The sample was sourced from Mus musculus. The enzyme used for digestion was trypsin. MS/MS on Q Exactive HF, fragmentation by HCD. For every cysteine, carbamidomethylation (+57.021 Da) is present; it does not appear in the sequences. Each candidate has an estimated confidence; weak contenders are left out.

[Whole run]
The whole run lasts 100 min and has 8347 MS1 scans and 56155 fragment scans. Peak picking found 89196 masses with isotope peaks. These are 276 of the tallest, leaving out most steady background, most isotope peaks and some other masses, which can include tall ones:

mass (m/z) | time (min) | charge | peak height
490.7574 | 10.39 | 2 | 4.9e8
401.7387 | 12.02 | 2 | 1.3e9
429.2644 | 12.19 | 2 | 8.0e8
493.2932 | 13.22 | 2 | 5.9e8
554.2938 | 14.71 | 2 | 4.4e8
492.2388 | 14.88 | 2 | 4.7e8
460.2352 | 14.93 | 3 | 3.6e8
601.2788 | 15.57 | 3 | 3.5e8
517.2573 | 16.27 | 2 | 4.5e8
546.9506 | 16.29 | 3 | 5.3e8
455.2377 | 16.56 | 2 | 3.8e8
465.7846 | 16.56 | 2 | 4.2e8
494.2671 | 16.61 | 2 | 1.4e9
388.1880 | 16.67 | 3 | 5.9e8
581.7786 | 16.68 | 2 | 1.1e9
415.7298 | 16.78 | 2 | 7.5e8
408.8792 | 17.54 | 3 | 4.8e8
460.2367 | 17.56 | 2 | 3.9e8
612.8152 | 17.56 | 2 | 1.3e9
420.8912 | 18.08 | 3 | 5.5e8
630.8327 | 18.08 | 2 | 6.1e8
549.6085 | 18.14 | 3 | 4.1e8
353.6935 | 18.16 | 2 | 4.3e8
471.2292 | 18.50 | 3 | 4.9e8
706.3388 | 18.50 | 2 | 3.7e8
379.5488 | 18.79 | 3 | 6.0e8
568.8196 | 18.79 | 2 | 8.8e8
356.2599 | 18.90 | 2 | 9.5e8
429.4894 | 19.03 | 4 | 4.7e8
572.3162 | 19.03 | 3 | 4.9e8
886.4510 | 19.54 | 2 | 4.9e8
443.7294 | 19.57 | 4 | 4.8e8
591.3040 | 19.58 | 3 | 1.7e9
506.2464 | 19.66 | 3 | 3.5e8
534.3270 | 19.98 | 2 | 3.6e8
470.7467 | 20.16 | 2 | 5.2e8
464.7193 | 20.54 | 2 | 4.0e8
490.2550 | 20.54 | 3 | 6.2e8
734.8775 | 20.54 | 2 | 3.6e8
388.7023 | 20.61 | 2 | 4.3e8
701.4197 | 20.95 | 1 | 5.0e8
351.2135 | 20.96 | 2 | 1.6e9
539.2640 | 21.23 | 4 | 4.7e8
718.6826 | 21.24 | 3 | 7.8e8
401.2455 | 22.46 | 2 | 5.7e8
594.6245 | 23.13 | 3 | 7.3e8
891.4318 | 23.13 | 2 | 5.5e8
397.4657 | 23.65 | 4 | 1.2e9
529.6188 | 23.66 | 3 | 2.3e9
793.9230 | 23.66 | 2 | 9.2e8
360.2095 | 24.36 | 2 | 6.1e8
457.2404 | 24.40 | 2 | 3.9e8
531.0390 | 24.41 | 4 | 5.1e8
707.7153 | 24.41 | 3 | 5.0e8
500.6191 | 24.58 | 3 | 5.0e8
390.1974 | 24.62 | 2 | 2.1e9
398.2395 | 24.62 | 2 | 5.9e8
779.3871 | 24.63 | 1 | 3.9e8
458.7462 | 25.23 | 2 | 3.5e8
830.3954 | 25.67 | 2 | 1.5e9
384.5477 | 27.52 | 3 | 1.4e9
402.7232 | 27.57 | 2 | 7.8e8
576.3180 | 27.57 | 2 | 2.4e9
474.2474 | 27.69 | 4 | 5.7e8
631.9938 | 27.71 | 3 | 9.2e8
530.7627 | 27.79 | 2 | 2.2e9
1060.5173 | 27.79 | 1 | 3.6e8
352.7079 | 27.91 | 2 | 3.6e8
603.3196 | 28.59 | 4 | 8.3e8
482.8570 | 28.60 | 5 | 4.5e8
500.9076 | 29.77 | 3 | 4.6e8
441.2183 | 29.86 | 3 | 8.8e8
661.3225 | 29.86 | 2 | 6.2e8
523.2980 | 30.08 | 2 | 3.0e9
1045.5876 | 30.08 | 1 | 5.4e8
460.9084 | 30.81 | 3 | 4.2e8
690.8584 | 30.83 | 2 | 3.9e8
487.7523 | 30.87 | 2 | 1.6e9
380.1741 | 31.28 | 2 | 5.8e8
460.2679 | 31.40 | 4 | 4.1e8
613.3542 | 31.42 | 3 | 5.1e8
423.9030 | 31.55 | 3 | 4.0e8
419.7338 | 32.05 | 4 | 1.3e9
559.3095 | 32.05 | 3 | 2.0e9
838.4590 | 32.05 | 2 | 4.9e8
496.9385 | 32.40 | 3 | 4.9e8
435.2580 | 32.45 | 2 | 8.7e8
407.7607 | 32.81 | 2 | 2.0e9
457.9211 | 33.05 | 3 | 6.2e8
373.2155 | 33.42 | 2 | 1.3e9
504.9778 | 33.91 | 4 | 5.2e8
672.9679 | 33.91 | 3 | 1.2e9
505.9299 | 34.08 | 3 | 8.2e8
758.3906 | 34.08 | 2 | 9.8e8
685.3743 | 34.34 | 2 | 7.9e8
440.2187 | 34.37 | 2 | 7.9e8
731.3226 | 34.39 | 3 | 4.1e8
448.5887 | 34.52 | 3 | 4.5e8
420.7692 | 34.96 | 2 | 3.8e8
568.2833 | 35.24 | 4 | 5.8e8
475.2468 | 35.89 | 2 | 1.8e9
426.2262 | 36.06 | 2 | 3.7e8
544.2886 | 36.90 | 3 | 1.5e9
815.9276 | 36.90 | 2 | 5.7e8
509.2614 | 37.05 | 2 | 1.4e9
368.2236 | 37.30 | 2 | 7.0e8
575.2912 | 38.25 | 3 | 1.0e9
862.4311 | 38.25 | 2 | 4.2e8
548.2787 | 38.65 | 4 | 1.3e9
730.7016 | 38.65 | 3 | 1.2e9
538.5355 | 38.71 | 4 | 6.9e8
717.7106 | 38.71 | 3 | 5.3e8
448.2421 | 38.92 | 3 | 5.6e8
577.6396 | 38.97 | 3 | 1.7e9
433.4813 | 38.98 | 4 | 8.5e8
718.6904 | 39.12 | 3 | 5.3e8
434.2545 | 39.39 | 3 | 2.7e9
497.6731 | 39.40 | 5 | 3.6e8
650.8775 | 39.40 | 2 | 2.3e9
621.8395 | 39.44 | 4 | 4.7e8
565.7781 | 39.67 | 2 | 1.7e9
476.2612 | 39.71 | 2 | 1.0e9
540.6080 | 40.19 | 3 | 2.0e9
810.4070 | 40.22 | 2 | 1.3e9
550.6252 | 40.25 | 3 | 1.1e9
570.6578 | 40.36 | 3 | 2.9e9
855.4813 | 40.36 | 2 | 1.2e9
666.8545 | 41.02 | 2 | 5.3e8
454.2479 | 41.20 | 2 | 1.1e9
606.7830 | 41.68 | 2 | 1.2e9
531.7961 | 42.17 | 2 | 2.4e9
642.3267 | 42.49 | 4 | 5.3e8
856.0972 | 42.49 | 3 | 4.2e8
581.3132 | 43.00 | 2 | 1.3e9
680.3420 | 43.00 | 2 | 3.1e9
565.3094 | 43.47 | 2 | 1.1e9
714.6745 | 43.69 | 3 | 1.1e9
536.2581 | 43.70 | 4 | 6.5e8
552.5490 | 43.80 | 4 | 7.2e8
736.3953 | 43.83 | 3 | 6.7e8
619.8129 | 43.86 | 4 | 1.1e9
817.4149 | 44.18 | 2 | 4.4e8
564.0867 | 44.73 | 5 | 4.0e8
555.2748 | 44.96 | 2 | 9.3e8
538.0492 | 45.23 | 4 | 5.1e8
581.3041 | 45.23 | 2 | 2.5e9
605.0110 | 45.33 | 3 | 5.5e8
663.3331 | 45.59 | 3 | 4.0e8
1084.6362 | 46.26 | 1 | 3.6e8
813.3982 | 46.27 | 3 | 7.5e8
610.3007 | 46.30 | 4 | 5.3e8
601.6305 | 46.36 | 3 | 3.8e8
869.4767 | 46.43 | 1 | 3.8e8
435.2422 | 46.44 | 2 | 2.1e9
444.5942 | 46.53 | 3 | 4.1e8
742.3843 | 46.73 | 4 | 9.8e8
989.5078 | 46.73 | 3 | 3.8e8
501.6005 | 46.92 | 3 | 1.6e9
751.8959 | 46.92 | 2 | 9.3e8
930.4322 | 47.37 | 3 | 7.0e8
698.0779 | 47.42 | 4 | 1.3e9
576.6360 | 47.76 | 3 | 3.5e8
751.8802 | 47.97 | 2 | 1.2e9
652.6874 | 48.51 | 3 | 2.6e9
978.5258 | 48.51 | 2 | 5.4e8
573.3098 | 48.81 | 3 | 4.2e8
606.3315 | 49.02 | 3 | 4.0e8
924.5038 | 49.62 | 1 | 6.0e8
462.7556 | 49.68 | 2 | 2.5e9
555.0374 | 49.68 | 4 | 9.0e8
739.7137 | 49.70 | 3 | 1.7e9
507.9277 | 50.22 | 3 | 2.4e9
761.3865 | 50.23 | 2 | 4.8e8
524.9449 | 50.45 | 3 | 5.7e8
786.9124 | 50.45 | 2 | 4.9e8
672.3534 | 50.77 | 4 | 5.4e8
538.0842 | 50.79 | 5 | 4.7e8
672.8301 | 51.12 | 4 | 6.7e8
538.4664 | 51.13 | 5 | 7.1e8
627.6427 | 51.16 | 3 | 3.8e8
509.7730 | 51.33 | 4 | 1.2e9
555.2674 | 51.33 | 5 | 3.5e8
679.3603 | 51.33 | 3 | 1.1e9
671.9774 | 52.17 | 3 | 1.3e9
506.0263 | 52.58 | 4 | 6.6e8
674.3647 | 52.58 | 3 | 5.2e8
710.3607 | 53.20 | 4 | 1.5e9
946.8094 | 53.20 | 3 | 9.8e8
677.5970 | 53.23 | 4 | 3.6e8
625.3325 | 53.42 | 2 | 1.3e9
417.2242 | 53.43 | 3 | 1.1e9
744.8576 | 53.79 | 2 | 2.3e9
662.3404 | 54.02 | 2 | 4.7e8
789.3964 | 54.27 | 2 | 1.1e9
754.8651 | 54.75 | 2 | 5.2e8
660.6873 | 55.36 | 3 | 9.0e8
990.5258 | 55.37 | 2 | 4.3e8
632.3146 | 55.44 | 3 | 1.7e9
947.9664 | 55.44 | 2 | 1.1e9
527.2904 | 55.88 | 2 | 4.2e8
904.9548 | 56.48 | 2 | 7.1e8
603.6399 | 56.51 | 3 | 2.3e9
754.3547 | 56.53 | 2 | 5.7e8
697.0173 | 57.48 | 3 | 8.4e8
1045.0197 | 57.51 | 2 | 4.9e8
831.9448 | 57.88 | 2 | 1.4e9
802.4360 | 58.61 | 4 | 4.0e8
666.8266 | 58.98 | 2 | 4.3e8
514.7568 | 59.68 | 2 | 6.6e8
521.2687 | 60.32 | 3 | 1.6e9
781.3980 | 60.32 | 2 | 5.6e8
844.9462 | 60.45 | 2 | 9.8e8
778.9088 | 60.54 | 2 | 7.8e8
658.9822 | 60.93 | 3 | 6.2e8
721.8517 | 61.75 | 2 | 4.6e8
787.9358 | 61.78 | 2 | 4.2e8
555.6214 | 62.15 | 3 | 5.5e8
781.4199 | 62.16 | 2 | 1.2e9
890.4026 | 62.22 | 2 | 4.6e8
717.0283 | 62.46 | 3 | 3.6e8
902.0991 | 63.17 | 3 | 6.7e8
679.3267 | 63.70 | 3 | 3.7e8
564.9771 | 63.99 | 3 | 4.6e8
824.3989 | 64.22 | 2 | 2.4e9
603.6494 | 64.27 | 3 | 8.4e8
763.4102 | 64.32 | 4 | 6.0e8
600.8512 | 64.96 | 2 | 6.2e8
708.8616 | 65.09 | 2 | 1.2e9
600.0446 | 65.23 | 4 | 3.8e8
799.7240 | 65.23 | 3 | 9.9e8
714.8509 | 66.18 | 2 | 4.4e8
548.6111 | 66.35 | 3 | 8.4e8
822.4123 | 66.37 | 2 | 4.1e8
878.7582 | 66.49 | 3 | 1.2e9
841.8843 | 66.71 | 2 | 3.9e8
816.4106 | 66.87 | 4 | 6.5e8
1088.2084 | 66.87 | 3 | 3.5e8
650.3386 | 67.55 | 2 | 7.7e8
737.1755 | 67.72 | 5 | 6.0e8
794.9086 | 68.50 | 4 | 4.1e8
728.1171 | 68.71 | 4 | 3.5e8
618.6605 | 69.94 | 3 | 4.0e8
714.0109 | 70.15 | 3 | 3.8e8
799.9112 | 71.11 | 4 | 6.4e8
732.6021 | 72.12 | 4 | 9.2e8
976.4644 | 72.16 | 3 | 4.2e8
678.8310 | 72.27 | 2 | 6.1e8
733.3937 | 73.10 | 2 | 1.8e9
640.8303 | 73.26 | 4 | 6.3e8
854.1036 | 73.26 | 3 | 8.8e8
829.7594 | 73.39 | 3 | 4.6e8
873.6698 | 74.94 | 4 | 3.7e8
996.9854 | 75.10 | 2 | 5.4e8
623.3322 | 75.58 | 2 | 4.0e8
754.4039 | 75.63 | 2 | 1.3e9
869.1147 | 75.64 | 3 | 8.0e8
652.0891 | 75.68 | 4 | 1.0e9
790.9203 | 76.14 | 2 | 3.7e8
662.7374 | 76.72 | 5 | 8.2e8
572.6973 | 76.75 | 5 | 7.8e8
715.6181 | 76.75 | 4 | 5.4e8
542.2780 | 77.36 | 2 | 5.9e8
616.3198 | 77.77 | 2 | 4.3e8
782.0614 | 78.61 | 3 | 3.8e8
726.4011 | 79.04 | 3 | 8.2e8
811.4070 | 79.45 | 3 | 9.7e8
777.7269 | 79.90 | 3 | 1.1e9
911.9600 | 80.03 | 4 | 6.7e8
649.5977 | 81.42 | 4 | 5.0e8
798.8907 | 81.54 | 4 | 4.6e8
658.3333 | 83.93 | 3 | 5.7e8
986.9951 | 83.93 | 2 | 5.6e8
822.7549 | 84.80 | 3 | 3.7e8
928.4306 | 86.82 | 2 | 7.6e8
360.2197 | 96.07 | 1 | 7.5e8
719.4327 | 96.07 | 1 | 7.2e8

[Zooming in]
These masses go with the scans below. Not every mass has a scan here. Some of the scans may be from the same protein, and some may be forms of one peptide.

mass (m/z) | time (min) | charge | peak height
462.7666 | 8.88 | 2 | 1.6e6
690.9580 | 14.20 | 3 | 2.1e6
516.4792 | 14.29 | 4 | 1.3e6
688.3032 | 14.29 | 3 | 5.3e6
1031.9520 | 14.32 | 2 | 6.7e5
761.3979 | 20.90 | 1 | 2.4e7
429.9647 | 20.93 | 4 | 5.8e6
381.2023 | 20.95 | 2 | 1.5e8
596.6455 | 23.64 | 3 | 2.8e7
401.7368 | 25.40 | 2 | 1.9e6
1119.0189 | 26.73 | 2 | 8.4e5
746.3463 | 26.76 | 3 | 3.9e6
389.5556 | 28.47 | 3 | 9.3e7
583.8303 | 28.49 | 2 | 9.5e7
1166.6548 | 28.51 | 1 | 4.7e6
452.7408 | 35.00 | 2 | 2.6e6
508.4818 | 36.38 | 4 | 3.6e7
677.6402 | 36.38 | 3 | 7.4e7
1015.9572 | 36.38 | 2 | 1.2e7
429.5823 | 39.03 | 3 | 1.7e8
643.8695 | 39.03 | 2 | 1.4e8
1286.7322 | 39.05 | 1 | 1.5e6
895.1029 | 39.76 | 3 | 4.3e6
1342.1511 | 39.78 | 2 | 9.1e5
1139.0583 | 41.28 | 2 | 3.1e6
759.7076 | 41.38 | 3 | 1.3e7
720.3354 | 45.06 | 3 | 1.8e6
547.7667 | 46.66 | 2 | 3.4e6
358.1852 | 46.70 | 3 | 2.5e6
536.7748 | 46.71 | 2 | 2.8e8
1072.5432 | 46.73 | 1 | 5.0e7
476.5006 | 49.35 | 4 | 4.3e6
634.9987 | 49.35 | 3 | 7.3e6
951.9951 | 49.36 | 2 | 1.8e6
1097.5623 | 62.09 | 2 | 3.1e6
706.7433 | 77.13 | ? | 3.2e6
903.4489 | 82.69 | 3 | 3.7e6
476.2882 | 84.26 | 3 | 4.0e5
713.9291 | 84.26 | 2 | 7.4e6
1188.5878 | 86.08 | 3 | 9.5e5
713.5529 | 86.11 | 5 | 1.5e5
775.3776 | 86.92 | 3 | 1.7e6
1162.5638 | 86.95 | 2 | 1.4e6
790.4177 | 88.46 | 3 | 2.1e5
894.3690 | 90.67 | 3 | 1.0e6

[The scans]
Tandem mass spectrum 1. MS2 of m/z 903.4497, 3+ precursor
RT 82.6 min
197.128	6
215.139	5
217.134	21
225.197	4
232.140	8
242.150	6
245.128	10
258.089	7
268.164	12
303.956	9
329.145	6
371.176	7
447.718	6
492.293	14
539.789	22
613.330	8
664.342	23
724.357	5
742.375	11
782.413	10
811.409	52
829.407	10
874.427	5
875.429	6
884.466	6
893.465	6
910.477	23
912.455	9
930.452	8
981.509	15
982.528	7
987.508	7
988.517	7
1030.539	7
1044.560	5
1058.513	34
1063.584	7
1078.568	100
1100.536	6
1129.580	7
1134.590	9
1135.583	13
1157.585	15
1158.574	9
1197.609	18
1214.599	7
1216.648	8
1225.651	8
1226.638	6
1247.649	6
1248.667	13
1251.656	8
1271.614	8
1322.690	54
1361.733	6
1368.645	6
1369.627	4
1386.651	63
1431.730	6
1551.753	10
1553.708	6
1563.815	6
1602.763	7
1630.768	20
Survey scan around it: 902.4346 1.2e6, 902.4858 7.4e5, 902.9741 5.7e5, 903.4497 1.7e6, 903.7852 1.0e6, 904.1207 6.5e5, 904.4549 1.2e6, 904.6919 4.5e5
Explained peaks:
232.140: y2+
492.293: y4+
664.342: y6+
811.409: y7+
910.477: y8+
981.509: y9+
1078.568: y10+
539.789: y10++
1322.690: y12+
1551.753: y15+
613.330: b5+
742.375: b6+
829.407: b7+
930.452: b8+
1058.513: b9+
1157.585: b10+
1214.599: b11+
1271.614: b12+
1386.651: b13+
1630.768: b15+
724.357: b6-H2O+
1368.645: b13-H2O+
1369.627: b13-NH3+
1129.580: a10+
217.134: int. PF-CO
245.128: int. PF
268.164: int. PAV
329.145: int. VGGD
Top hit: EVRVEESTQVGGDPFPAVFGDFLGR - 99%

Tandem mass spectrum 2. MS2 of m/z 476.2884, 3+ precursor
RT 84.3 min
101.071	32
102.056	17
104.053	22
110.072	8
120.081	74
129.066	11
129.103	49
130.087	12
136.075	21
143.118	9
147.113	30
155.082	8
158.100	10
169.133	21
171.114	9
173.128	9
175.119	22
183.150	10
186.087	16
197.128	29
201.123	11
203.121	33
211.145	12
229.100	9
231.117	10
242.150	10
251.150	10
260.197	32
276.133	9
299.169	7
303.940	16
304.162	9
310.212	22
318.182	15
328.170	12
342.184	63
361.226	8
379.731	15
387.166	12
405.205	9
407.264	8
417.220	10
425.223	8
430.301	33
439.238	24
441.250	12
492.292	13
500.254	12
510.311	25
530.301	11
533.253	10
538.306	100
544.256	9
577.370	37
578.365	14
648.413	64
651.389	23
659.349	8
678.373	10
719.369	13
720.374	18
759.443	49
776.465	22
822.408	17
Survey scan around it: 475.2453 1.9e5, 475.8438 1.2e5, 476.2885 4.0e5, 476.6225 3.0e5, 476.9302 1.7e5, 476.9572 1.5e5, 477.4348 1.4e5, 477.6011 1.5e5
Explained peaks:
147.113: y1+
260.197: y2+
430.301: y4+
577.370: y5+
648.413: y6+
776.465: y7+
229.100: b2+
342.184: b3+
439.238: b4+
538.306: b5+
651.389: b6+
129.103: y1-H2O+
130.087: y1-NH3+
759.443: y7-NH3+
510.311: a5+
143.118: int. GI-CO
169.133: int. PV-CO
171.114: int. GI
183.150: int. PI-CO
197.128: int. PV
211.145: int. PI
242.150: int. IQ
276.133: int. AFG
310.212: int. IPV
318.182: int. FGI
407.264: int. PIPV
101.071: Q immonium
104.053: M immonium
120.081: F immonium
Top hit: MPIPVIQAFGILK - 99%

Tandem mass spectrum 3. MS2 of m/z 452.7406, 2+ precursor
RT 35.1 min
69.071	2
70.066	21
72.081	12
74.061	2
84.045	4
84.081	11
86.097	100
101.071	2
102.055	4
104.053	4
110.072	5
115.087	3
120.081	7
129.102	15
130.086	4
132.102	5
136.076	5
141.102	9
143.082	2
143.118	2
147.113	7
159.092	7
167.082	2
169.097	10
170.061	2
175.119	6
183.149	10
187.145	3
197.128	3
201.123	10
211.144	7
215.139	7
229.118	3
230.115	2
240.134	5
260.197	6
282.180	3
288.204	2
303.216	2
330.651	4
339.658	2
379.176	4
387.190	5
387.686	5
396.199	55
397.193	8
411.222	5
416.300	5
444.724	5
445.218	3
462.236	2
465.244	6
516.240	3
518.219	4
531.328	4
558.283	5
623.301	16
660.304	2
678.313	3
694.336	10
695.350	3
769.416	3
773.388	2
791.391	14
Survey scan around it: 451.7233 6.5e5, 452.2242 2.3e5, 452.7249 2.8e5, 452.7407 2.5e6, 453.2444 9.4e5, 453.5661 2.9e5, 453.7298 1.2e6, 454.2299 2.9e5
Explained peaks:
132.102: y1+
260.197: y2+
623.301: y5+
694.336: y6+
791.391: y7+
396.199: y7++
211.144: b2+
282.180: b3+
516.240: b5+
387.190: b7++
387.686: y7-NH3++
183.149: a2+
141.102: int. PA-CO
169.097: int. PA
70.066: P immonium
84.045: E-H2O immonium
84.081: K-NH3 immonium
86.097: L/I immonium
102.055: E immonium
Top hit: LPAPDEKI, carrying a sodium ion in place of a proton (+21.982 Da) at an undetermined site - 90%

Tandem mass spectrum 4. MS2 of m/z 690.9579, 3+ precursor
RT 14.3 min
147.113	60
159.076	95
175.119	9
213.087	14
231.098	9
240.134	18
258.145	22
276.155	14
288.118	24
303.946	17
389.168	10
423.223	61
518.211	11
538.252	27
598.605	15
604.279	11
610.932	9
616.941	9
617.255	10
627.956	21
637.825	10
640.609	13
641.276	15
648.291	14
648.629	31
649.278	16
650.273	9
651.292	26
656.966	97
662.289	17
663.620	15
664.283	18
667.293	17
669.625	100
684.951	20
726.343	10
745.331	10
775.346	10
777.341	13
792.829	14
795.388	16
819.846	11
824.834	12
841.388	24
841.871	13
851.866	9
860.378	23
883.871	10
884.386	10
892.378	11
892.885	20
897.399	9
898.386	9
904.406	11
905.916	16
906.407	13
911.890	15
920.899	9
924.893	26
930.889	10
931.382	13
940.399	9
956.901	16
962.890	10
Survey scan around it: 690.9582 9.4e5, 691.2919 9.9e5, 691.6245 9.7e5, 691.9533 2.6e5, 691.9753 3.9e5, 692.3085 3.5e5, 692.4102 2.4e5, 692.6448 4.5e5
Explained peaks:
147.113: y1+
276.155: y2+
423.223: y3+
777.341: y12++
892.378: y14++
956.901: y15++
159.076: b2+
288.118: b3+
389.168: b4+
518.211: b5+
775.346: b7+
824.834: b14++
962.890: b16++
258.145: y2-H2O+
745.331: y12-CH4SO++
860.378: y14-CH4SO++
883.871: y14-NH3++
669.625: prec-CH4SO+++
684.951: prec-H2O+++
892.885: y14++ isotope
Top hit: SAETEKEMANM[+15.9949]KEEFEK and an aluminium ion in place of three protons (+23.958 Da), position not fixed by the fragments - 60%; or SAETEKEM[+15.9949]ANMKEEFEK, carrying an aluminium ion in place of three protons (+23.958 Da) at an undetermined site - 30%
Positional isomers that this scan does not fully resolve.

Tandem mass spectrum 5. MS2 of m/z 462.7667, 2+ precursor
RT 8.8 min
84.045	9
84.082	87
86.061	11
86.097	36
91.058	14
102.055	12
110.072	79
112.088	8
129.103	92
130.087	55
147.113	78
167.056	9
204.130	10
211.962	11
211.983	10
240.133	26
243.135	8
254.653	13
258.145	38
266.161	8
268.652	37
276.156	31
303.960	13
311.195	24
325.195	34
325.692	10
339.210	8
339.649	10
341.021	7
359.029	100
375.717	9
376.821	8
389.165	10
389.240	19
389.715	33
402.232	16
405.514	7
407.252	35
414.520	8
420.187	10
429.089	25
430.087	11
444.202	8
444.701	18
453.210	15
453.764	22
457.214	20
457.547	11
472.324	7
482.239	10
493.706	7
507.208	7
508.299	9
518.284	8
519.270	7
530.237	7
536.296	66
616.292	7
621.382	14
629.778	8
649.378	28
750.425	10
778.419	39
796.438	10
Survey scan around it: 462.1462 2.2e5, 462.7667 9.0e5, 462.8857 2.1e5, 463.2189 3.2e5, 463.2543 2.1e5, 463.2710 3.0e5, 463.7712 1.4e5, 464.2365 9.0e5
Explained peaks:
147.113: y1+
276.156: y2+
389.240: y3+
518.284: y4+
407.252: b3+
536.296: b4+
268.652: b4++
649.378: b5+
325.195: b5++
778.419: b6+
389.715: b6++
129.103: y1-H2O+
130.087: y1-NH3+
258.145: y2-H2O+
519.270: b4-NH3+
508.299: a4+
621.382: a5+
750.425: a6+
453.764: prec-H2O++
243.135: int. EL
84.045: E-H2O immonium
84.082: K-NH3 immonium
86.097: L/I immonium
102.055: E immonium
110.072: H immonium
112.088: R-NH3 immonium
Top hit: RIHELEK - 98%

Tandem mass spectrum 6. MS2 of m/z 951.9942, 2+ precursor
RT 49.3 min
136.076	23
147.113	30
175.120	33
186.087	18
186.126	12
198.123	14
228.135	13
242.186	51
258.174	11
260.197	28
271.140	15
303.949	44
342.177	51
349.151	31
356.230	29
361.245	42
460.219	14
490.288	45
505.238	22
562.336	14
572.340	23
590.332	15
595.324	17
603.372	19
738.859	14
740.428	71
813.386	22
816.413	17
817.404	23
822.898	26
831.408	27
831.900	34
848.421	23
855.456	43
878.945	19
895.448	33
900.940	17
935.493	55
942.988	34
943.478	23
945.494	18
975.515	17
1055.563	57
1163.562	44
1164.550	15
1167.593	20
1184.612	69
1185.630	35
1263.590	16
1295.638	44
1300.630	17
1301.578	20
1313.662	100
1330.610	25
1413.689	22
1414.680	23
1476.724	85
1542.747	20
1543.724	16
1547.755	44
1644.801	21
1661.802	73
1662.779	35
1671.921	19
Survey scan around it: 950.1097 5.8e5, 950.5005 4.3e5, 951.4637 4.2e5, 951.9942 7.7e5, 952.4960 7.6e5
Explained peaks:
147.113: y1+
260.197: y2+
361.245: y3+
490.288: y4+
603.372: y5+
740.428: y6+
855.456: y7+
1055.563: y9+
1184.612: y10+
1313.662: y11+
1476.724: y12+
738.859: y12++
1547.755: y13+
1661.802: y14+
831.408: y14++
895.448: y15++
242.186: b2+
356.230: b3+
590.332: b5+
848.421: b7+
1163.562: b10+
1300.630: b11+
1413.689: b12+
1542.747: b13+
878.945: b15++
1167.593: y10-NH3+
1295.638: y11-H2O+
1644.801: y14-NH3+
822.898: y14-NH3++
813.386: b14-H2O++
562.336: a5+
942.988: prec-H2O++
943.478: prec-NH3++
186.087: int. NA
349.151: int. NAY
136.076: Y immonium
1414.680: b12+ isotope
Top hit: IKNAYEESLDHLETLK - 99%

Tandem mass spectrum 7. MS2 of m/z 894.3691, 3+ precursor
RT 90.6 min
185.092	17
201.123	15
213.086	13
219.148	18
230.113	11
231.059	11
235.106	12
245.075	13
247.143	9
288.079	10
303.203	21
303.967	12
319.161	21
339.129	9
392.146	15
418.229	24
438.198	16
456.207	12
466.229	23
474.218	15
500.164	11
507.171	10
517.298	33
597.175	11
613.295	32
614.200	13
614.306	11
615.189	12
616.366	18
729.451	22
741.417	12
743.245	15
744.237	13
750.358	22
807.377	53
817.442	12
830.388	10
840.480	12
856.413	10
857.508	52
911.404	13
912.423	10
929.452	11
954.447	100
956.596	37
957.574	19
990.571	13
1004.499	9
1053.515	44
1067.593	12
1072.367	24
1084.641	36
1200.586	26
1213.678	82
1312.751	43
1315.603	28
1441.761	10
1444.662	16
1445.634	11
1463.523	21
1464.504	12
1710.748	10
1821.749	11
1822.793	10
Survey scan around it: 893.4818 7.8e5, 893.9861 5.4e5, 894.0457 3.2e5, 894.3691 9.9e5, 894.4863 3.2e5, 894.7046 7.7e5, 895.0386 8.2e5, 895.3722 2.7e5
Explained peaks:
319.161: y3+
466.229: y4+
613.295: y5+
750.358: y6+
807.377: y7+
954.447: y8+
1053.515: y9+
1200.586: y10+
1315.603: y11+
1444.662: y12+
230.113: b2+
213.086: b2-NH3+
500.164: b5-NH3+
614.200: b6-H2O+
615.189: b6-NH3+
743.245: b7-H2O+
744.237: b7-NH3+
1072.367: b10-H2O+
1464.504: b13-NH3+
219.148: int. FV-CO
231.059: int. DD
245.075: int. DE
247.143: int. FV
392.146: int. DFE
507.171: int. DDFE
Top hit: QTGDDDEVDDFEDFVFGHFFGDK - 99%

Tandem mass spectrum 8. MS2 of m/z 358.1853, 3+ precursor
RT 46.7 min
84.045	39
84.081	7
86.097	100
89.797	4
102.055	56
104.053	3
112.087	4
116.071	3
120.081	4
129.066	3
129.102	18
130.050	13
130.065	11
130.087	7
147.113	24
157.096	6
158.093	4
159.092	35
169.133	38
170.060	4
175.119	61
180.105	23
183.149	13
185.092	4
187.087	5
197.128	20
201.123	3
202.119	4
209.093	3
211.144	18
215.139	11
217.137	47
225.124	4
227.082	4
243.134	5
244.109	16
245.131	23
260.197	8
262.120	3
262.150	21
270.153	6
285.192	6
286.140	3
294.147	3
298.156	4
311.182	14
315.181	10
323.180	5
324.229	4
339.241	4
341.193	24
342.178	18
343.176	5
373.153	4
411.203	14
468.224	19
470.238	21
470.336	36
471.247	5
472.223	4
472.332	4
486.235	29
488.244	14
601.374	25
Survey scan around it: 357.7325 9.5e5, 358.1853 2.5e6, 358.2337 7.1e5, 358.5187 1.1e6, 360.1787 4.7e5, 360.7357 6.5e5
Explained peaks:
175.119: y1+
262.150: y2+
180.105: y3++
488.244: y4+
243.134: b2+
486.235: b4+
158.093: y1-NH3+
341.193: y3-H2O+
342.178: y3-NH3+
470.238: y4-H2O+
225.124: b2-H2O+
411.203: b3-H2O+
468.224: b4-H2O+
102.055: a1+
215.139: a2+
129.102: int. GV-CO
157.096: int. GV
185.092: int. PS
244.109: int. WG
286.140: int. GVE
343.176: int. WGV
84.045: E-H2O immonium
86.097: L/I immonium
112.087: R-NH3 immonium
159.092: W immonium
Top hit: EIWGVEPSR - 99%

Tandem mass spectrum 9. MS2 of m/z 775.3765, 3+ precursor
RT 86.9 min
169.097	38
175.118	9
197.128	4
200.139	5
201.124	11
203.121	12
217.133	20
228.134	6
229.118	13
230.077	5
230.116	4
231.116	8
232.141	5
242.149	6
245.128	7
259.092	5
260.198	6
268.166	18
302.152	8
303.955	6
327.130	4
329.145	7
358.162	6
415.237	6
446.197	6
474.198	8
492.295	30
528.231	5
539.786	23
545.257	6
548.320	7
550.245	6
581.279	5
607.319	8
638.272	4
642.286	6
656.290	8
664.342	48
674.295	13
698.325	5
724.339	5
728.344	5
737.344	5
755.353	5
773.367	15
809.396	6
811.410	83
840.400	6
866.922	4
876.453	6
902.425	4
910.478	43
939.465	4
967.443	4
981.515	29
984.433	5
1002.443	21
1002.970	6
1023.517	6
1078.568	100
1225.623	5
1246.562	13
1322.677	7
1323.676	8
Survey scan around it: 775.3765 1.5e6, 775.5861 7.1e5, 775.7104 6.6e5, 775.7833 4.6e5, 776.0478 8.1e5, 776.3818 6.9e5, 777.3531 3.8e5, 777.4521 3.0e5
Against scan 1, the neutral mass is about 384.22 Da lighter. Shared peaks include scan 1's y4+, y6+, y7+, y8+, y9+, y10+, y10++ and y12+. Shifted by that mass: that scan's b5+ to 229.118 (b2+ here), b6+ to 358.162 (b3+ here), b9+ to 674.295 (b6+ here), b10+ to 773.367 (b7+ here), b13+ to 1002.443 (b10+ here).
Explained peaks:
175.118: y1+
232.141: y2+
492.295: y4+
607.319: y5+
664.342: y6+
811.410: y7+
910.478: y8+
981.515: y9+
1078.568: y10+
539.786: y10++
1225.623: y11+
1322.677: y12+
229.118: b2+
358.162: b3+
674.295: b6+
773.367: b7+
1002.443: b10+
1246.562: b12+
528.231: b5-H2O+
656.290: b6-H2O+
755.353: b7-H2O+
984.433: b10-H2O+
201.124: a2+
169.097: int. PA
200.139: int. QV-CO
217.133: int. PF-CO
228.134: int. QV
230.077: int. GGD
230.116: int. TQ
245.128: int. PF
259.092: int. EE
268.166: int. PAV
327.130: int. GGDP
329.145: int. VGGD
415.237: int. FPAV
1323.676: y12+ isotope
Top hit: VEESTQVGGDPFPAVFGDFLGR - 99%

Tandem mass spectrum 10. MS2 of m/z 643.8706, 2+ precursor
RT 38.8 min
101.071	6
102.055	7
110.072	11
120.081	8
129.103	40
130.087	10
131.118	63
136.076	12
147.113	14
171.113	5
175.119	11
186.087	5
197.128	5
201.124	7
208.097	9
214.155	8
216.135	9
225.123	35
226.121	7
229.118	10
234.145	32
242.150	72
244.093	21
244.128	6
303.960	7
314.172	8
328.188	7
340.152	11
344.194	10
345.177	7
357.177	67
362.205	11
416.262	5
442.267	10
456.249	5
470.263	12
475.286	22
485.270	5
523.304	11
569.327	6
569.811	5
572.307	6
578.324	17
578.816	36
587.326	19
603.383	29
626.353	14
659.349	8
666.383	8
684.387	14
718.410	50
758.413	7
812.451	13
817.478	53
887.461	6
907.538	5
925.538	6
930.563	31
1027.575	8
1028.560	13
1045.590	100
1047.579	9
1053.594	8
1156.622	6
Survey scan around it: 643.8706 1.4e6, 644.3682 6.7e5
Explained peaks:
147.113: y1+
234.145: y2+
362.205: y3+
475.286: y4+
603.383: y5+
718.410: y6+
817.478: y7+
930.563: y8+
1045.590: y9+
523.304: y9++
587.326: y10++
242.150: b2+
357.177: b3+
470.263: b4+
569.327: b5+
812.451: b7+
925.538: b8+
1053.594: b9+
129.103: y1-H2O+
130.087: y1-NH3+
216.135: y2-H2O+
344.194: y3-H2O+
345.177: y3-NH3+
1027.575: y9-H2O+
1028.560: y9-NH3+
1156.622: y10-NH3+
578.324: y10-H2O++
578.816: y10-NH3++
225.123: b2-NH3+
340.152: b3-NH3+
214.155: a2+
442.267: a4+
201.124: int. DL-CO
229.118: int. DL
244.093: int. QD
244.128: int. DK
328.188: int. DLV
456.249: int. QDLV
485.270: int. DKLQ
101.071: Q immonium
Top hit: LQDLVDKLQSK - 99%

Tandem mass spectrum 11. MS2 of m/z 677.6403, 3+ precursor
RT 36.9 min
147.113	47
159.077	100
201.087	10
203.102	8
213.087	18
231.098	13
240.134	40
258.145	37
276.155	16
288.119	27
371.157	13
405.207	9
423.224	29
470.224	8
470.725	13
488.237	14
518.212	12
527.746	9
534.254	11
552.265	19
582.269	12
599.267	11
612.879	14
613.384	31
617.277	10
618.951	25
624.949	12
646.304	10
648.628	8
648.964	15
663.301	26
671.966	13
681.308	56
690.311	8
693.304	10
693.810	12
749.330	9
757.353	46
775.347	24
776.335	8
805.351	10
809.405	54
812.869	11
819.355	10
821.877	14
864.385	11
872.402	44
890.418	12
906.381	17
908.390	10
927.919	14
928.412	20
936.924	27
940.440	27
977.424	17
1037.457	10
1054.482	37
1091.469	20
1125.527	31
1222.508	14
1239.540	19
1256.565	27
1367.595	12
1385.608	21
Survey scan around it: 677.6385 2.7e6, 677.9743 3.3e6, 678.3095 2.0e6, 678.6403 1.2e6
Explained peaks:
147.113: y1+
276.155: y2+
423.224: y3+
552.265: y4+
681.308: y5+
809.405: y6+
405.207: y6++
940.440: y7+
470.725: y7++
1054.482: y8+
527.746: y8++
1125.527: y9+
1256.565: y10+
1385.608: y11+
693.304: y11++
757.353: y12++
821.877: y13++
872.402: y14++
936.924: y15++
624.949: y15+++
648.628: y16+++
159.077: b2+
288.119: b3+
518.212: b5+
646.304: b6+
775.347: b7+
906.381: b8+
977.424: b9+
1091.469: b10+
1222.508: b11+
258.145: y2-H2O+
534.254: y4-H2O+
663.301: y5-H2O+
1037.457: y8-NH3+
1239.540: y10-NH3+
1367.595: y11-H2O+
812.869: y13-H2O++
927.919: y15-H2O++
928.412: y15-NH3++
371.157: b4-H2O+
671.966: prec-NH3+++
201.087: int. AE
203.102: int. ET-CO
213.087: int. ET-H2O
231.098: int. ET
488.237: int. ETEK
648.964: y16+++ isotope
693.810: y11++ isotope
Top hit: SAETEKEMANMKEEFEK - 99%

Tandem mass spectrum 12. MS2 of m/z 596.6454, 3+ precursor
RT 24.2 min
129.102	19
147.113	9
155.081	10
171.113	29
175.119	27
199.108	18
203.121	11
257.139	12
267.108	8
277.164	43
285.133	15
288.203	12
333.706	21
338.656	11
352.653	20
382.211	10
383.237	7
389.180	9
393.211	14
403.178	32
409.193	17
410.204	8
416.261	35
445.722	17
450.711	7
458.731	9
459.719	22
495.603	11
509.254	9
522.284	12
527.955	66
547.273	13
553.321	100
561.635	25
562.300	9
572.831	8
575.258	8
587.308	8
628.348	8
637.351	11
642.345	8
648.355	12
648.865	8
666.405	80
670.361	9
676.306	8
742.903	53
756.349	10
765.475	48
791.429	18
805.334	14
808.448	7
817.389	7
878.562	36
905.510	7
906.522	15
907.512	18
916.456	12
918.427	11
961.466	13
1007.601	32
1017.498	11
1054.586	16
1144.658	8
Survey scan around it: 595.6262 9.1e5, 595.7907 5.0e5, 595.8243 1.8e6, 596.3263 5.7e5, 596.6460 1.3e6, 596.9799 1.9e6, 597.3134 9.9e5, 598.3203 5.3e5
Explained peaks: nothing assigned
Top hit: no peptide assigned

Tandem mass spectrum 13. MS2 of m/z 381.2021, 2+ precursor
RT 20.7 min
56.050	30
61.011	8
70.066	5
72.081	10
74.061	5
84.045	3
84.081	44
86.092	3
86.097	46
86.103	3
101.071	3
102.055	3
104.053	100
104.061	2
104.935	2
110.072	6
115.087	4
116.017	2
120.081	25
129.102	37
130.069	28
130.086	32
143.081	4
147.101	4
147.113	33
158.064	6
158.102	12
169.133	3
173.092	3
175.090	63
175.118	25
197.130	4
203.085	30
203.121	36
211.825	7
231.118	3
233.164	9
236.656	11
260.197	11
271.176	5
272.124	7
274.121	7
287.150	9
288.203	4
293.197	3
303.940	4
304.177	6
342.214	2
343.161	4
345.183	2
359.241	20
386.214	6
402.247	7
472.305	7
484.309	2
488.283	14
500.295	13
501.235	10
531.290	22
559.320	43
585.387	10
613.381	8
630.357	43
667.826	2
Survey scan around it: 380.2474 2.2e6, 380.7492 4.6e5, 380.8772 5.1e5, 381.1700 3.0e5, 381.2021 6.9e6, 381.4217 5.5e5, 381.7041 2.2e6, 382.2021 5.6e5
Explained peaks:
175.118: y1+
288.203: y2+
359.241: y3+
488.283: y4+
559.320: y5+
630.357: y6+
203.085: b2+
274.121: b3+
271.176: y2-NH3+
342.214: y3-NH3+
175.090: a2+
115.087: int. AA-CO
143.081: int. AA
272.124: int. AAE
343.161: int. AAEA
84.045: E-H2O immonium
86.097: L/I immonium
102.055: E immonium
104.053: M immonium
Top hit: MAAEALR - 99%

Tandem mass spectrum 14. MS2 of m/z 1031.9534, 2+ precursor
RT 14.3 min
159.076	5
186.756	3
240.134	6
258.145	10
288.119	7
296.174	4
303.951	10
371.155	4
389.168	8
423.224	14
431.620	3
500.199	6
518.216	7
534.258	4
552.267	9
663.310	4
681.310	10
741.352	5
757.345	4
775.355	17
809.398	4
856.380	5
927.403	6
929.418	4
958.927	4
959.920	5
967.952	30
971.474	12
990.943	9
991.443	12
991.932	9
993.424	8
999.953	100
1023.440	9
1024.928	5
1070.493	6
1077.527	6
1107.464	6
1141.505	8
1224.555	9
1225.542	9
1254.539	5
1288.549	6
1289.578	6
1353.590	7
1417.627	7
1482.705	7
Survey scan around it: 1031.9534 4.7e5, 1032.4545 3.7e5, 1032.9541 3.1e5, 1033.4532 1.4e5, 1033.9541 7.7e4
Relative to scan 11, this peptide measures about 31.99 Da heavier. The peaks in common include scan 11's b2+, b3+, b5+, b7+, y3+, y4+, y5+ and y6+. Moved by the same mass: that scan's y10+ to 1288.549.
Explained peaks:
423.224: y3+
552.267: y4+
681.310: y5+
809.398: y6+
1070.493: y8+
1141.505: y9+
1288.549: y10+
159.076: b2+
288.119: b3+
389.168: b4+
518.216: b5+
775.355: b7+
993.424: b9+
1107.464: b10+
258.145: y2-H2O+
534.258: y4-H2O+
663.310: y5-H2O+
1077.527: y9-CH4SO+
1224.555: y10-CH4SO+
371.155: b4-H2O+
500.199: b5-H2O+
757.345: b7-H2O+
929.418: b9-CH4SO+
999.953: prec-CH4SO++
1023.440: prec-NH3++
Top hit: SAETEKEM[+15.9949]ANM[+15.9949]KEEFEK - 99%

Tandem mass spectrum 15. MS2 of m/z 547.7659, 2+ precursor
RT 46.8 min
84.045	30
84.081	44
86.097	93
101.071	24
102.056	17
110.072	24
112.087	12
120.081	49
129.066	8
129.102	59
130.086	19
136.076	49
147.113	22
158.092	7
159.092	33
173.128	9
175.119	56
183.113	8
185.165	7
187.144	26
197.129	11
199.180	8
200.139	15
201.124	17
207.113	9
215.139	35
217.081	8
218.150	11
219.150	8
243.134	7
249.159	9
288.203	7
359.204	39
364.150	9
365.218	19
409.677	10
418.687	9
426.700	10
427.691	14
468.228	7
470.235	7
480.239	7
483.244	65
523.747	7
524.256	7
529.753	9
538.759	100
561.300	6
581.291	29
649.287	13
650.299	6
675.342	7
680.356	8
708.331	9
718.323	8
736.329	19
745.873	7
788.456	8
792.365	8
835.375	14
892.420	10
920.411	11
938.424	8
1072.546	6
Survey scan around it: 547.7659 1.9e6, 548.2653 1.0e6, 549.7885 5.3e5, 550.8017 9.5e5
Explained peaks:
175.119: y1+
359.204: y3+
426.700: y7++
483.244: y8++
243.134: b2+
736.329: b6+
920.411: b8+
158.092: y1-NH3+
649.287: y6-NH3+
835.375: y7-NH3+
468.228: b4-H2O+
718.323: b6-H2O+
102.056: a1+
215.139: a2+
708.331: a6+
892.420: a8+
538.759: prec-H2O++
84.045: E-H2O immonium
86.097: L/I immonium
112.087: R-NH3 immonium
159.092: W immonium
Top hit: EIWGVEPSR with a sodium ion in place of a proton (+21.982 Da) (unlocalised) - 90%

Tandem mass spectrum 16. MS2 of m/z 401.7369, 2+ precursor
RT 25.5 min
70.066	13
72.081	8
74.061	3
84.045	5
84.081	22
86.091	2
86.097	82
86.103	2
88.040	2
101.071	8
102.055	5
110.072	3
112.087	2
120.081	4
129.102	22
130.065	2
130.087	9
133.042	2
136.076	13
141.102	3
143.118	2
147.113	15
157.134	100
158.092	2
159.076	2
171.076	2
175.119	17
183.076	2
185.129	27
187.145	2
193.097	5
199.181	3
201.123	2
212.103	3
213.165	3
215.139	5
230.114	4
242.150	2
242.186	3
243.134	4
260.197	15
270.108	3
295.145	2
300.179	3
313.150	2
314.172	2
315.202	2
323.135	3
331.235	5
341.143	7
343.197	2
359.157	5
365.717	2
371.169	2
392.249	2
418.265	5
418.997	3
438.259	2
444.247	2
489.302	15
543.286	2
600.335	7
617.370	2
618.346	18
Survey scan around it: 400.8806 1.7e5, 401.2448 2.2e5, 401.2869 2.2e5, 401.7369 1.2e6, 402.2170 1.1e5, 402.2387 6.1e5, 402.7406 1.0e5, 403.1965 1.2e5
Explained peaks:
147.113: y1+
260.197: y2+
489.302: y4+
618.346: y5+
185.129: b2+
314.172: b3+
129.102: y1-H2O+
130.087: y1-NH3+
242.186: y2-H2O+
600.335: y5-H2O+
157.134: a2+
187.145: int. TL-CO
212.103: int. QT-H2O
215.139: int. TL
230.114: int. QT
243.134: int. LE
341.143: int. EQT-H2O
343.197: int. QTL
359.157: int. EQT
74.061: T immonium
84.045: E-H2O immonium
84.081: K-NH3 immonium
86.097: L/I immonium
101.071: Q immonium
102.055: E immonium
Top hit: ALEQTLK - 95%

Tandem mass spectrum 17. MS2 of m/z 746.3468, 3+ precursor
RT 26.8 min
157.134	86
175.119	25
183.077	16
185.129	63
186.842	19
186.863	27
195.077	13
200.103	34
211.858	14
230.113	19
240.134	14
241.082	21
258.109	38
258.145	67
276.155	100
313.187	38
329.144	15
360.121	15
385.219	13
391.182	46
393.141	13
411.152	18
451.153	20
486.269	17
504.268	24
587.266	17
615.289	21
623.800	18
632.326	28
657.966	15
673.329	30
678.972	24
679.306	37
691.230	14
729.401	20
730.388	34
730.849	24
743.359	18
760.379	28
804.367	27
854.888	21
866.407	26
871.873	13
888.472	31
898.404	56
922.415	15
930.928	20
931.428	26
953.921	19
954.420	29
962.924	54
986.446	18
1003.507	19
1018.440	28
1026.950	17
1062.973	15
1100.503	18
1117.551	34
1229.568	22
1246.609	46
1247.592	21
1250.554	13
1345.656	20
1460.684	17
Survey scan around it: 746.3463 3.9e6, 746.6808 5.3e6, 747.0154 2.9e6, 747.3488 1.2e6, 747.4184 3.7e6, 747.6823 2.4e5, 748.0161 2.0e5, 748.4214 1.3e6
Explained peaks:
276.155: y2+
391.182: y3+
504.268: y4+
632.326: y5+
760.379: y6+
888.472: y7+
1003.507: y8+
1117.551: y9+
623.800: y10++
1345.656: y11+
673.329: y11++
1460.684: y12+
730.849: y12++
804.367: y13++
854.888: y14++
898.404: y15++
962.924: y16++
1026.950: y17++
185.129: b2+
313.187: b3+
258.145: y2-H2O+
743.359: y6-NH3+
1229.568: y10-NH3+
866.407: y15-CH4SO++
930.928: y16-CH4SO++
953.921: y16-H2O++
954.420: y16-NH3++
1018.440: y17-NH3++
157.134: a2+
200.103: int. AQ
230.113: int. QE-CO
258.109: int. QE
329.144: int. AQE
385.219: int. KQQ
931.428: y16-CH4SO++ isotope
Top hit: LAQESTM[+15.9949]DVENDKQQLDEK - 99%

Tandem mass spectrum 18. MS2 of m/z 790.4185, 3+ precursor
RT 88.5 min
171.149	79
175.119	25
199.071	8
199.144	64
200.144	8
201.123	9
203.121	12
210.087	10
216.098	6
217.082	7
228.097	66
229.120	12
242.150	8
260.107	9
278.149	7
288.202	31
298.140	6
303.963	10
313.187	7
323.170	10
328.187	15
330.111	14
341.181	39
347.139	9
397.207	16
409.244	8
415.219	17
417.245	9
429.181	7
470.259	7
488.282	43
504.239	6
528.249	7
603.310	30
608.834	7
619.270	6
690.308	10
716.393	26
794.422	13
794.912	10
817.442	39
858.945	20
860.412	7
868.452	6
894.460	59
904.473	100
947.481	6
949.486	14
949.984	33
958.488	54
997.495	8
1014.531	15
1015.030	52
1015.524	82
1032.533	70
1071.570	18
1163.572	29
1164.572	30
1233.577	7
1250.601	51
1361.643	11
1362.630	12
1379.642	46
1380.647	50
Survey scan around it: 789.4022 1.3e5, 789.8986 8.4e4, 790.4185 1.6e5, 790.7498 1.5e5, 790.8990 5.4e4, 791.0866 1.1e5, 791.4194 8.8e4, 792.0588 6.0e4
Explained peaks:
175.119: y1+
947.481: y8+
608.834: y10++
794.422: y13++
858.945: y14++
894.460: y15++
958.488: y16++
1015.030: y17++
1071.570: y18++
228.097: b2+
341.181: b3+
949.486: y16-H2O++
949.984: y16-NH3++
210.087: b2-H2O+
323.170: b3-H2O+
313.187: a3+
415.219: int. ATLE
1015.524: y17++ isotope
Top hit: [+42.0106]-ANLLQAEIEELRATLEQTER - 30%; or something else - 70%

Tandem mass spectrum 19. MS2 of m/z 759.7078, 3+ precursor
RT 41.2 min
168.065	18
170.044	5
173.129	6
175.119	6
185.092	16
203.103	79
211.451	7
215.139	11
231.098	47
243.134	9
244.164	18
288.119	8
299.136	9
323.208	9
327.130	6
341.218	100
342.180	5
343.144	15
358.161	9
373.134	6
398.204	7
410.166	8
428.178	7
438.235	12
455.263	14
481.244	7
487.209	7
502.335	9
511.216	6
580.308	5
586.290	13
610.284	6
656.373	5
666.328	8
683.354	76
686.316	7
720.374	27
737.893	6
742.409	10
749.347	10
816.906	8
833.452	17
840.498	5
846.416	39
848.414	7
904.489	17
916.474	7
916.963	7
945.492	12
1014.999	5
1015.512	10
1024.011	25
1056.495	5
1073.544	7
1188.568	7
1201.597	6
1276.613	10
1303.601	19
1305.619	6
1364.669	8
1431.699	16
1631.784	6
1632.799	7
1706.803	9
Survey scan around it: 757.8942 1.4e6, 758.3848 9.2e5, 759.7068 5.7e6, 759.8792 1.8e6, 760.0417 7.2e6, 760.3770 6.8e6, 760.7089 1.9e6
Explained peaks:
244.164: y2+
341.218: y3+
455.263: y4+
683.354: y6+
342.180: y6++
945.492: y8+
1073.544: y9+
1188.568: y10+
1303.601: y11+
1631.784: y14+
916.474: y16++
1024.011: y19++
231.098: b2+
288.119: b3+
846.416: b9+
1431.699: b14+
323.208: y3-H2O+
438.235: y4-NH3+
666.328: y6-NH3+
1014.999: y19-H2O++
1015.512: y19-NH3++
327.130: b4-H2O+
428.178: b5-H2O+
203.103: a2+
343.144: int. PMN
1632.799: y14+ isotope
Top hit: TEGGTTVTVKDDQVYPMNPPK - 99%
Probably co-isolated: IEDEQALGM[+15.9949]QLQK [z=2] - b2+ 243.134, b3+ 358.161, y6+ 720.374, y7+ 833.452, y8+ 904.489, y11+ 1276.613

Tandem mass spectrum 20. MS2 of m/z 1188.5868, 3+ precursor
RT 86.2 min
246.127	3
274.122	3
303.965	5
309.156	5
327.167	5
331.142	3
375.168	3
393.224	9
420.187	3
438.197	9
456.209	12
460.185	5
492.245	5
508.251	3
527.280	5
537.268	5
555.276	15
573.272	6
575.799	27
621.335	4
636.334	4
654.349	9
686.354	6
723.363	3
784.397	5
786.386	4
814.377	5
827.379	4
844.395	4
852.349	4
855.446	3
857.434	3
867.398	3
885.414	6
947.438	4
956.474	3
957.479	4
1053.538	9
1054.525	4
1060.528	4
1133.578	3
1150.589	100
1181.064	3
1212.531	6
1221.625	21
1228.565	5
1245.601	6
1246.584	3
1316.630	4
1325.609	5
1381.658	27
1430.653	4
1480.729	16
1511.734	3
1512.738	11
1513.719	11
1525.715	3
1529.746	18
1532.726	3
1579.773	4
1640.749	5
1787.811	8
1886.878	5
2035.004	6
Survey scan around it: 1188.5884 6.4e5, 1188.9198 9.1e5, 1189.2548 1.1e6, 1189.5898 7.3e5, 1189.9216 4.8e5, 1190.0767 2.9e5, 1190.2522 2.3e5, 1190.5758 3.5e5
Explained peaks:
393.224: y3+
508.251: y4+
621.335: y5+
784.397: y6+
855.446: y7+
956.474: y8+
1053.538: y9+
527.280: y9++
1150.589: y10+
575.799: y10++
1221.625: y11+
1381.658: y12+
1480.729: y13+
1579.773: y14+
2035.004: y19+
274.122: b2+
331.142: b3+
460.185: b4+
573.272: b5+
686.354: b6+
947.438: b8+
1060.528: b9+
1245.601: b11+
1316.630: b12+
1430.653: b13+
1529.746: b14+
1133.578: y10-NH3+
1228.565: b11-NH3+
1511.734: b14-H2O+
1512.738: b14-NH3+
246.127: a2+
327.167: int. PAGT
375.168: int. ICT
456.209: int. PAGTE
555.276: int. PAGTEV
Top hit: CLGELICTLNAANVPAGTEVVCAPPTAYIDFAR - 99%

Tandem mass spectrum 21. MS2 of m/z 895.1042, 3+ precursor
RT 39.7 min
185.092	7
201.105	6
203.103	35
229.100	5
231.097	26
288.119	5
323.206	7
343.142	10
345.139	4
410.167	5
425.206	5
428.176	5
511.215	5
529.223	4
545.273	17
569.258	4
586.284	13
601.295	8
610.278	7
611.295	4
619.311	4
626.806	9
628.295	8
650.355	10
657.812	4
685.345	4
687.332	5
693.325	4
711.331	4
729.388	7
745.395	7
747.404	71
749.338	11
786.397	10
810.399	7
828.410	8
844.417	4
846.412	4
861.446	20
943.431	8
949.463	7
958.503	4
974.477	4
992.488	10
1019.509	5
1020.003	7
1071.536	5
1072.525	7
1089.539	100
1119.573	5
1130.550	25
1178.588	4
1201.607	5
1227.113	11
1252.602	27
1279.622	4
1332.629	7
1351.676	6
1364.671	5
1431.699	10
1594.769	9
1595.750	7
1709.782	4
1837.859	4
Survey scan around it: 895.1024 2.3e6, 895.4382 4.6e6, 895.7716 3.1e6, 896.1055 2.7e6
Compared with scan 19, the neutral mass is about 406.19 Da heavier. The peaks in common include scan 19's b2+, b3+, b9+ and b14+. Shifted by that mass: scan 19's y2+ to 650.355 (y5+ here), y3+ to 747.404 (y6+ here), y4+ to 861.446 (y7+ here), y8+ to 1351.676 (y11+ here), y11+ to 1709.782 (y14+ here).
Explained peaks:
425.206: y3+
650.355: y5+
747.404: y6+
861.446: y7+
992.488: y8+
1252.602: y10+
626.806: y10++
1351.676: y11+
1709.782: y14+
1837.859: y15+
1019.509: y17++
1119.573: y19++
1227.113: y22++
231.097: b2+
288.119: b3+
345.139: b4+
846.412: b9+
1089.539: b11+
545.273: b11++
1332.629: b13+
1431.699: b14+
1594.769: b15+
729.388: y6-H2O+
844.417: y7-NH3+
974.477: y8-H2O+
428.176: b5-H2O+
529.223: b6-H2O+
628.295: b7-H2O+
828.410: b9-H2O+
1071.536: b11-H2O+
1072.525: b11-NH3+
657.812: b13-H2O++
203.103: a2+
201.105: int. PM-CO
229.100: int. PM
323.206: int. PPK
343.142: int. PMN
601.295: int. PPKYD
1020.003: y17++ isotope
Top hit: TEGGTTVTVKDDQVYPMNPPKYDK - 99%

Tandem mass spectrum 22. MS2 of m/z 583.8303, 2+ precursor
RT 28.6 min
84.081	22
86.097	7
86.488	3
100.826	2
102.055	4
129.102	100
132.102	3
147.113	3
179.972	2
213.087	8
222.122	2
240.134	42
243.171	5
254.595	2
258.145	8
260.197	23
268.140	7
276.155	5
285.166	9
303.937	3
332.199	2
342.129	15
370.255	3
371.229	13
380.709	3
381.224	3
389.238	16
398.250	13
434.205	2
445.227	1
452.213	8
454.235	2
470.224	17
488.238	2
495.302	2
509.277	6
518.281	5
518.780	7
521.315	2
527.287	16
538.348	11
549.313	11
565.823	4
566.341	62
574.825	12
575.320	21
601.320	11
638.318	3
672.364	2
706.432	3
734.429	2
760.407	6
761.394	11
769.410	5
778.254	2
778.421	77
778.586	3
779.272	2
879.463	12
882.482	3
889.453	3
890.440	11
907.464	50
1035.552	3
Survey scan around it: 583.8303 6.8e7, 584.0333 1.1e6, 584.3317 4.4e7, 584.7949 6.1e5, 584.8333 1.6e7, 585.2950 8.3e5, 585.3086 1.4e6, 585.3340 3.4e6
Relative to scan 3, this peptide measures about 262.18 Da heavier. Recurring here: scan 3's y1+ and y2+. Shifted by that mass, divided by the ion's charge: that scan's b5+ to 778.421 (b7+ here), b7++ to 518.281 (b9++ here).
Explained peaks:
132.102: y1+
260.197: y2+
389.238: y3+
601.320: y5+
672.364: y6+
769.410: y7+
285.166: b2+
398.250: b3+
495.302: b4+
566.341: b5+
332.199: b6++
778.421: b7+
907.464: b8+
454.235: b8++
1035.552: b9+
518.281: b9++
243.171: y2-NH3+
371.229: y3-H2O+
268.140: b2-NH3+
381.224: b3-NH3+
549.313: b5-NH3+
760.407: b7-H2O+
761.394: b7-NH3+
380.709: b7-H2O++
889.453: b8-H2O+
890.440: b8-NH3+
445.227: b8-H2O++
509.277: b9-H2O++
370.255: a3+
538.348: a5+
879.463: a8+
574.825: prec-H2O++
575.320: prec-NH3++
213.087: int. PD
240.134: int. EK-H2O
258.145: int. EK
342.129: int. PDE
470.224: int. PDEK
638.318: int. PAPDEK
84.081: K-NH3 immonium
86.097: L/I immonium
102.055: E immonium
518.780: b9++ isotope
Top hit: QRLPAPDEKI - 99%

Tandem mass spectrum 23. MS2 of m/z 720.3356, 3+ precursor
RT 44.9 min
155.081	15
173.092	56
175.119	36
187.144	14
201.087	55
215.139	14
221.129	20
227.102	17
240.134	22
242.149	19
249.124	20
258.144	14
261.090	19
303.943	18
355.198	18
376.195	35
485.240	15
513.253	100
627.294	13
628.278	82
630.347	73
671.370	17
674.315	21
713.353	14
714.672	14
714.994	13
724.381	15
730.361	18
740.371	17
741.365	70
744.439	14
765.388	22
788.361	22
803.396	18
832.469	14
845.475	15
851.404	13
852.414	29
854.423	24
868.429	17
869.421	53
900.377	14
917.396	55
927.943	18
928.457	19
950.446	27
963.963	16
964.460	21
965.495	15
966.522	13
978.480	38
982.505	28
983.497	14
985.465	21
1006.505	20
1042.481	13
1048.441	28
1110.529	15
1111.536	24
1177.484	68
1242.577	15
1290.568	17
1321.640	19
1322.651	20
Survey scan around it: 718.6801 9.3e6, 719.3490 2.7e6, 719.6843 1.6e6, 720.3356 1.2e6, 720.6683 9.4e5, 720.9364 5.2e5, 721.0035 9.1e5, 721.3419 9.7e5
Explained peaks:
175.119: y1+
376.195: y3+
513.253: y4+
628.278: y5+
741.365: y6+
869.421: y7+
982.505: y8+
1111.536: y9+
1242.577: y10+
674.315: b6+
788.361: b7+
917.396: b8+
1048.441: b9+
1177.484: b10+
1290.568: b11+
851.404: y7-H2O+
900.377: b8-NH3+
242.149: int. IQ
261.090: int. ME
Top hit: KMEGDLNEMEIQLN[+0.9840]HSNR - 95%

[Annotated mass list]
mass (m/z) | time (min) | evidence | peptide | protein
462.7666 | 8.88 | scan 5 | RIHELEK | Myh1 (or a close relative)
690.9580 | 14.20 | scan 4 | SAETEKEMANM[+15.9949]KEEFEK with an aluminium ion in place of three protons (+23.958 Da); the site is not settled (site uncertain) | Myh1
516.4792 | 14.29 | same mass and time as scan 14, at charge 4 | SAETEKEM[+15.9949]ANM[+15.9949]KEEFEK | Myh1
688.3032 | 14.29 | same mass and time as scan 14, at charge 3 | SAETEKEM[+15.9949]ANM[+15.9949]KEEFEK | Myh1
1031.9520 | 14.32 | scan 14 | SAETEKEM[+15.9949]ANM[+15.9949]KEEFEK | Myh1
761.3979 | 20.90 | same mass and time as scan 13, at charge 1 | MAAEALR | Myh1 (or a close relative)
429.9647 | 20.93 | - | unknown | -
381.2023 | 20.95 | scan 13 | MAAEALR | Myh1 (or a close relative)
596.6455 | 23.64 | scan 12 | unknown | -
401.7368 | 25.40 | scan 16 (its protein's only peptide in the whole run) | ALEQTLK | Dnajc24 (rests on one peptide)
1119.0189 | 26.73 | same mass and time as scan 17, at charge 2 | LAQESTM[+15.9949]DVENDKQQLDEK | Myh1
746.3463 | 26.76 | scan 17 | LAQESTM[+15.9949]DVENDKQQLDEK | Myh1
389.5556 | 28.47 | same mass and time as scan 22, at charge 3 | QRLPAPDEKI | Pygm
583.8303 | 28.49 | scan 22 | QRLPAPDEKI | Pygm
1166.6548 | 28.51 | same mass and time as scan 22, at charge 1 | QRLPAPDEKI | Pygm
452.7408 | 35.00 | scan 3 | LPAPDEKI with a sodium ion in place of a proton (+21.982 Da); the site is not settled | Pygm
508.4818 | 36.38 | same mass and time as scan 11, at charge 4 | SAETEKEMANMKEEFEK | Myh1
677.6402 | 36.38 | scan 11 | SAETEKEMANMKEEFEK | Myh1
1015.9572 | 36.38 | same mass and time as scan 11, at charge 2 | SAETEKEMANMKEEFEK | Myh1
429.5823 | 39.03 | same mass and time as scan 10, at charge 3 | LQDLVDKLQSK | Myh1
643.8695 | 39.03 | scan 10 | LQDLVDKLQSK | Myh1
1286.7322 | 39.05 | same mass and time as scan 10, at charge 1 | LQDLVDKLQSK | Myh1
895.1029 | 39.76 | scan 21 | TEGGTTVTVKDDQVYPMNPPKYDK | Myh1
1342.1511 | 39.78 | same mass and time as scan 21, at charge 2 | TEGGTTVTVKDDQVYPMNPPKYDK | Myh1
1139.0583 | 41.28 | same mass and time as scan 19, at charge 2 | TEGGTTVTVKDDQVYPMNPPK | Myh1
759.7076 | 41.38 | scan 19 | TEGGTTVTVKDDQVYPMNPPK | Myh1
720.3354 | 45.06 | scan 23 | KMEGDLNEMEIQLN[+0.9840]HSNR | Myh1 (or a close relative)
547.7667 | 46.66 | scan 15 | EIWGVEPSR with a sodium ion in place of a proton (+21.982 Da); the site is not settled | Pygm
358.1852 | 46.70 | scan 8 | EIWGVEPSR | Pygm
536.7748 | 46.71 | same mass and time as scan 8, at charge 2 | EIWGVEPSR | Pygm
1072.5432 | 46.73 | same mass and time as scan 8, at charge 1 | EIWGVEPSR | Pygm
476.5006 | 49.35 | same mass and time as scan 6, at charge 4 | IKNAYEESLDHLETLK | Myh1
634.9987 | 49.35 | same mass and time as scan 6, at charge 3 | IKNAYEESLDHLETLK | Myh1
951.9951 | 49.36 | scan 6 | IKNAYEESLDHLETLK | Myh1
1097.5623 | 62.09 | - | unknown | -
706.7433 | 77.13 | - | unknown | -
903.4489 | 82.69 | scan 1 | EVRVEESTQVGGDPFPAVFGDFLGR | Flnc
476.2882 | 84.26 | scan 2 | MPIPVIQAFGILK | Fh
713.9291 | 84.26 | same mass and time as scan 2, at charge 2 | MPIPVIQAFGILK | Fh
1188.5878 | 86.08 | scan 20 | CLGELICTLNAANVPAGTEVVCAPPTAYIDFAR | Tpi1
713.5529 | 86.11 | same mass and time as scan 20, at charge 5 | CLGELICTLNAANVPAGTEVVCAPPTAYIDFAR | Tpi1
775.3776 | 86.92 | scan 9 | VEESTQVGGDPFPAVFGDFLGR | Flnc
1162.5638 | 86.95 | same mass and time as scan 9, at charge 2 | VEESTQVGGDPFPAVFGDFLGR | Flnc
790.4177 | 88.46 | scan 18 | [+42.0106]-ANLLQAEIEELRATLEQTER (only a guess) | Myh1 (or a close relative), if the peptide is right
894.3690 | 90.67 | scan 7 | QTGDDDEVDDFEDFVFGHFFGDK | Pbxip1

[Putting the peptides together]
- Scans 1 and 9: 2 peptides of Filamin-C (Flnc, Q8VHX6). These scans cover residues 2205-2229 of its 2726 residues.
- Scans 3, 8, 15 and 22: 3 peptides of Glycogen phosphorylase, muscle form (Pygm, Q9WUB3). These scans cover residues 824-842 of its 842 residues.
- Scans 4, 5, 6, 10, 11, 13, 14, 17, 19, 21 and 23: 9 peptides of Myosin-1 (Myh1, Q5SX40). These scans cover residues 64-87, 849-865, 1068-1086, 1491-1506, 1529-1535, 1624-1648 and 1871-1881 of its 1942 residues. 3 of the peptides could also come from a close relative. Scan 18 may belong here too.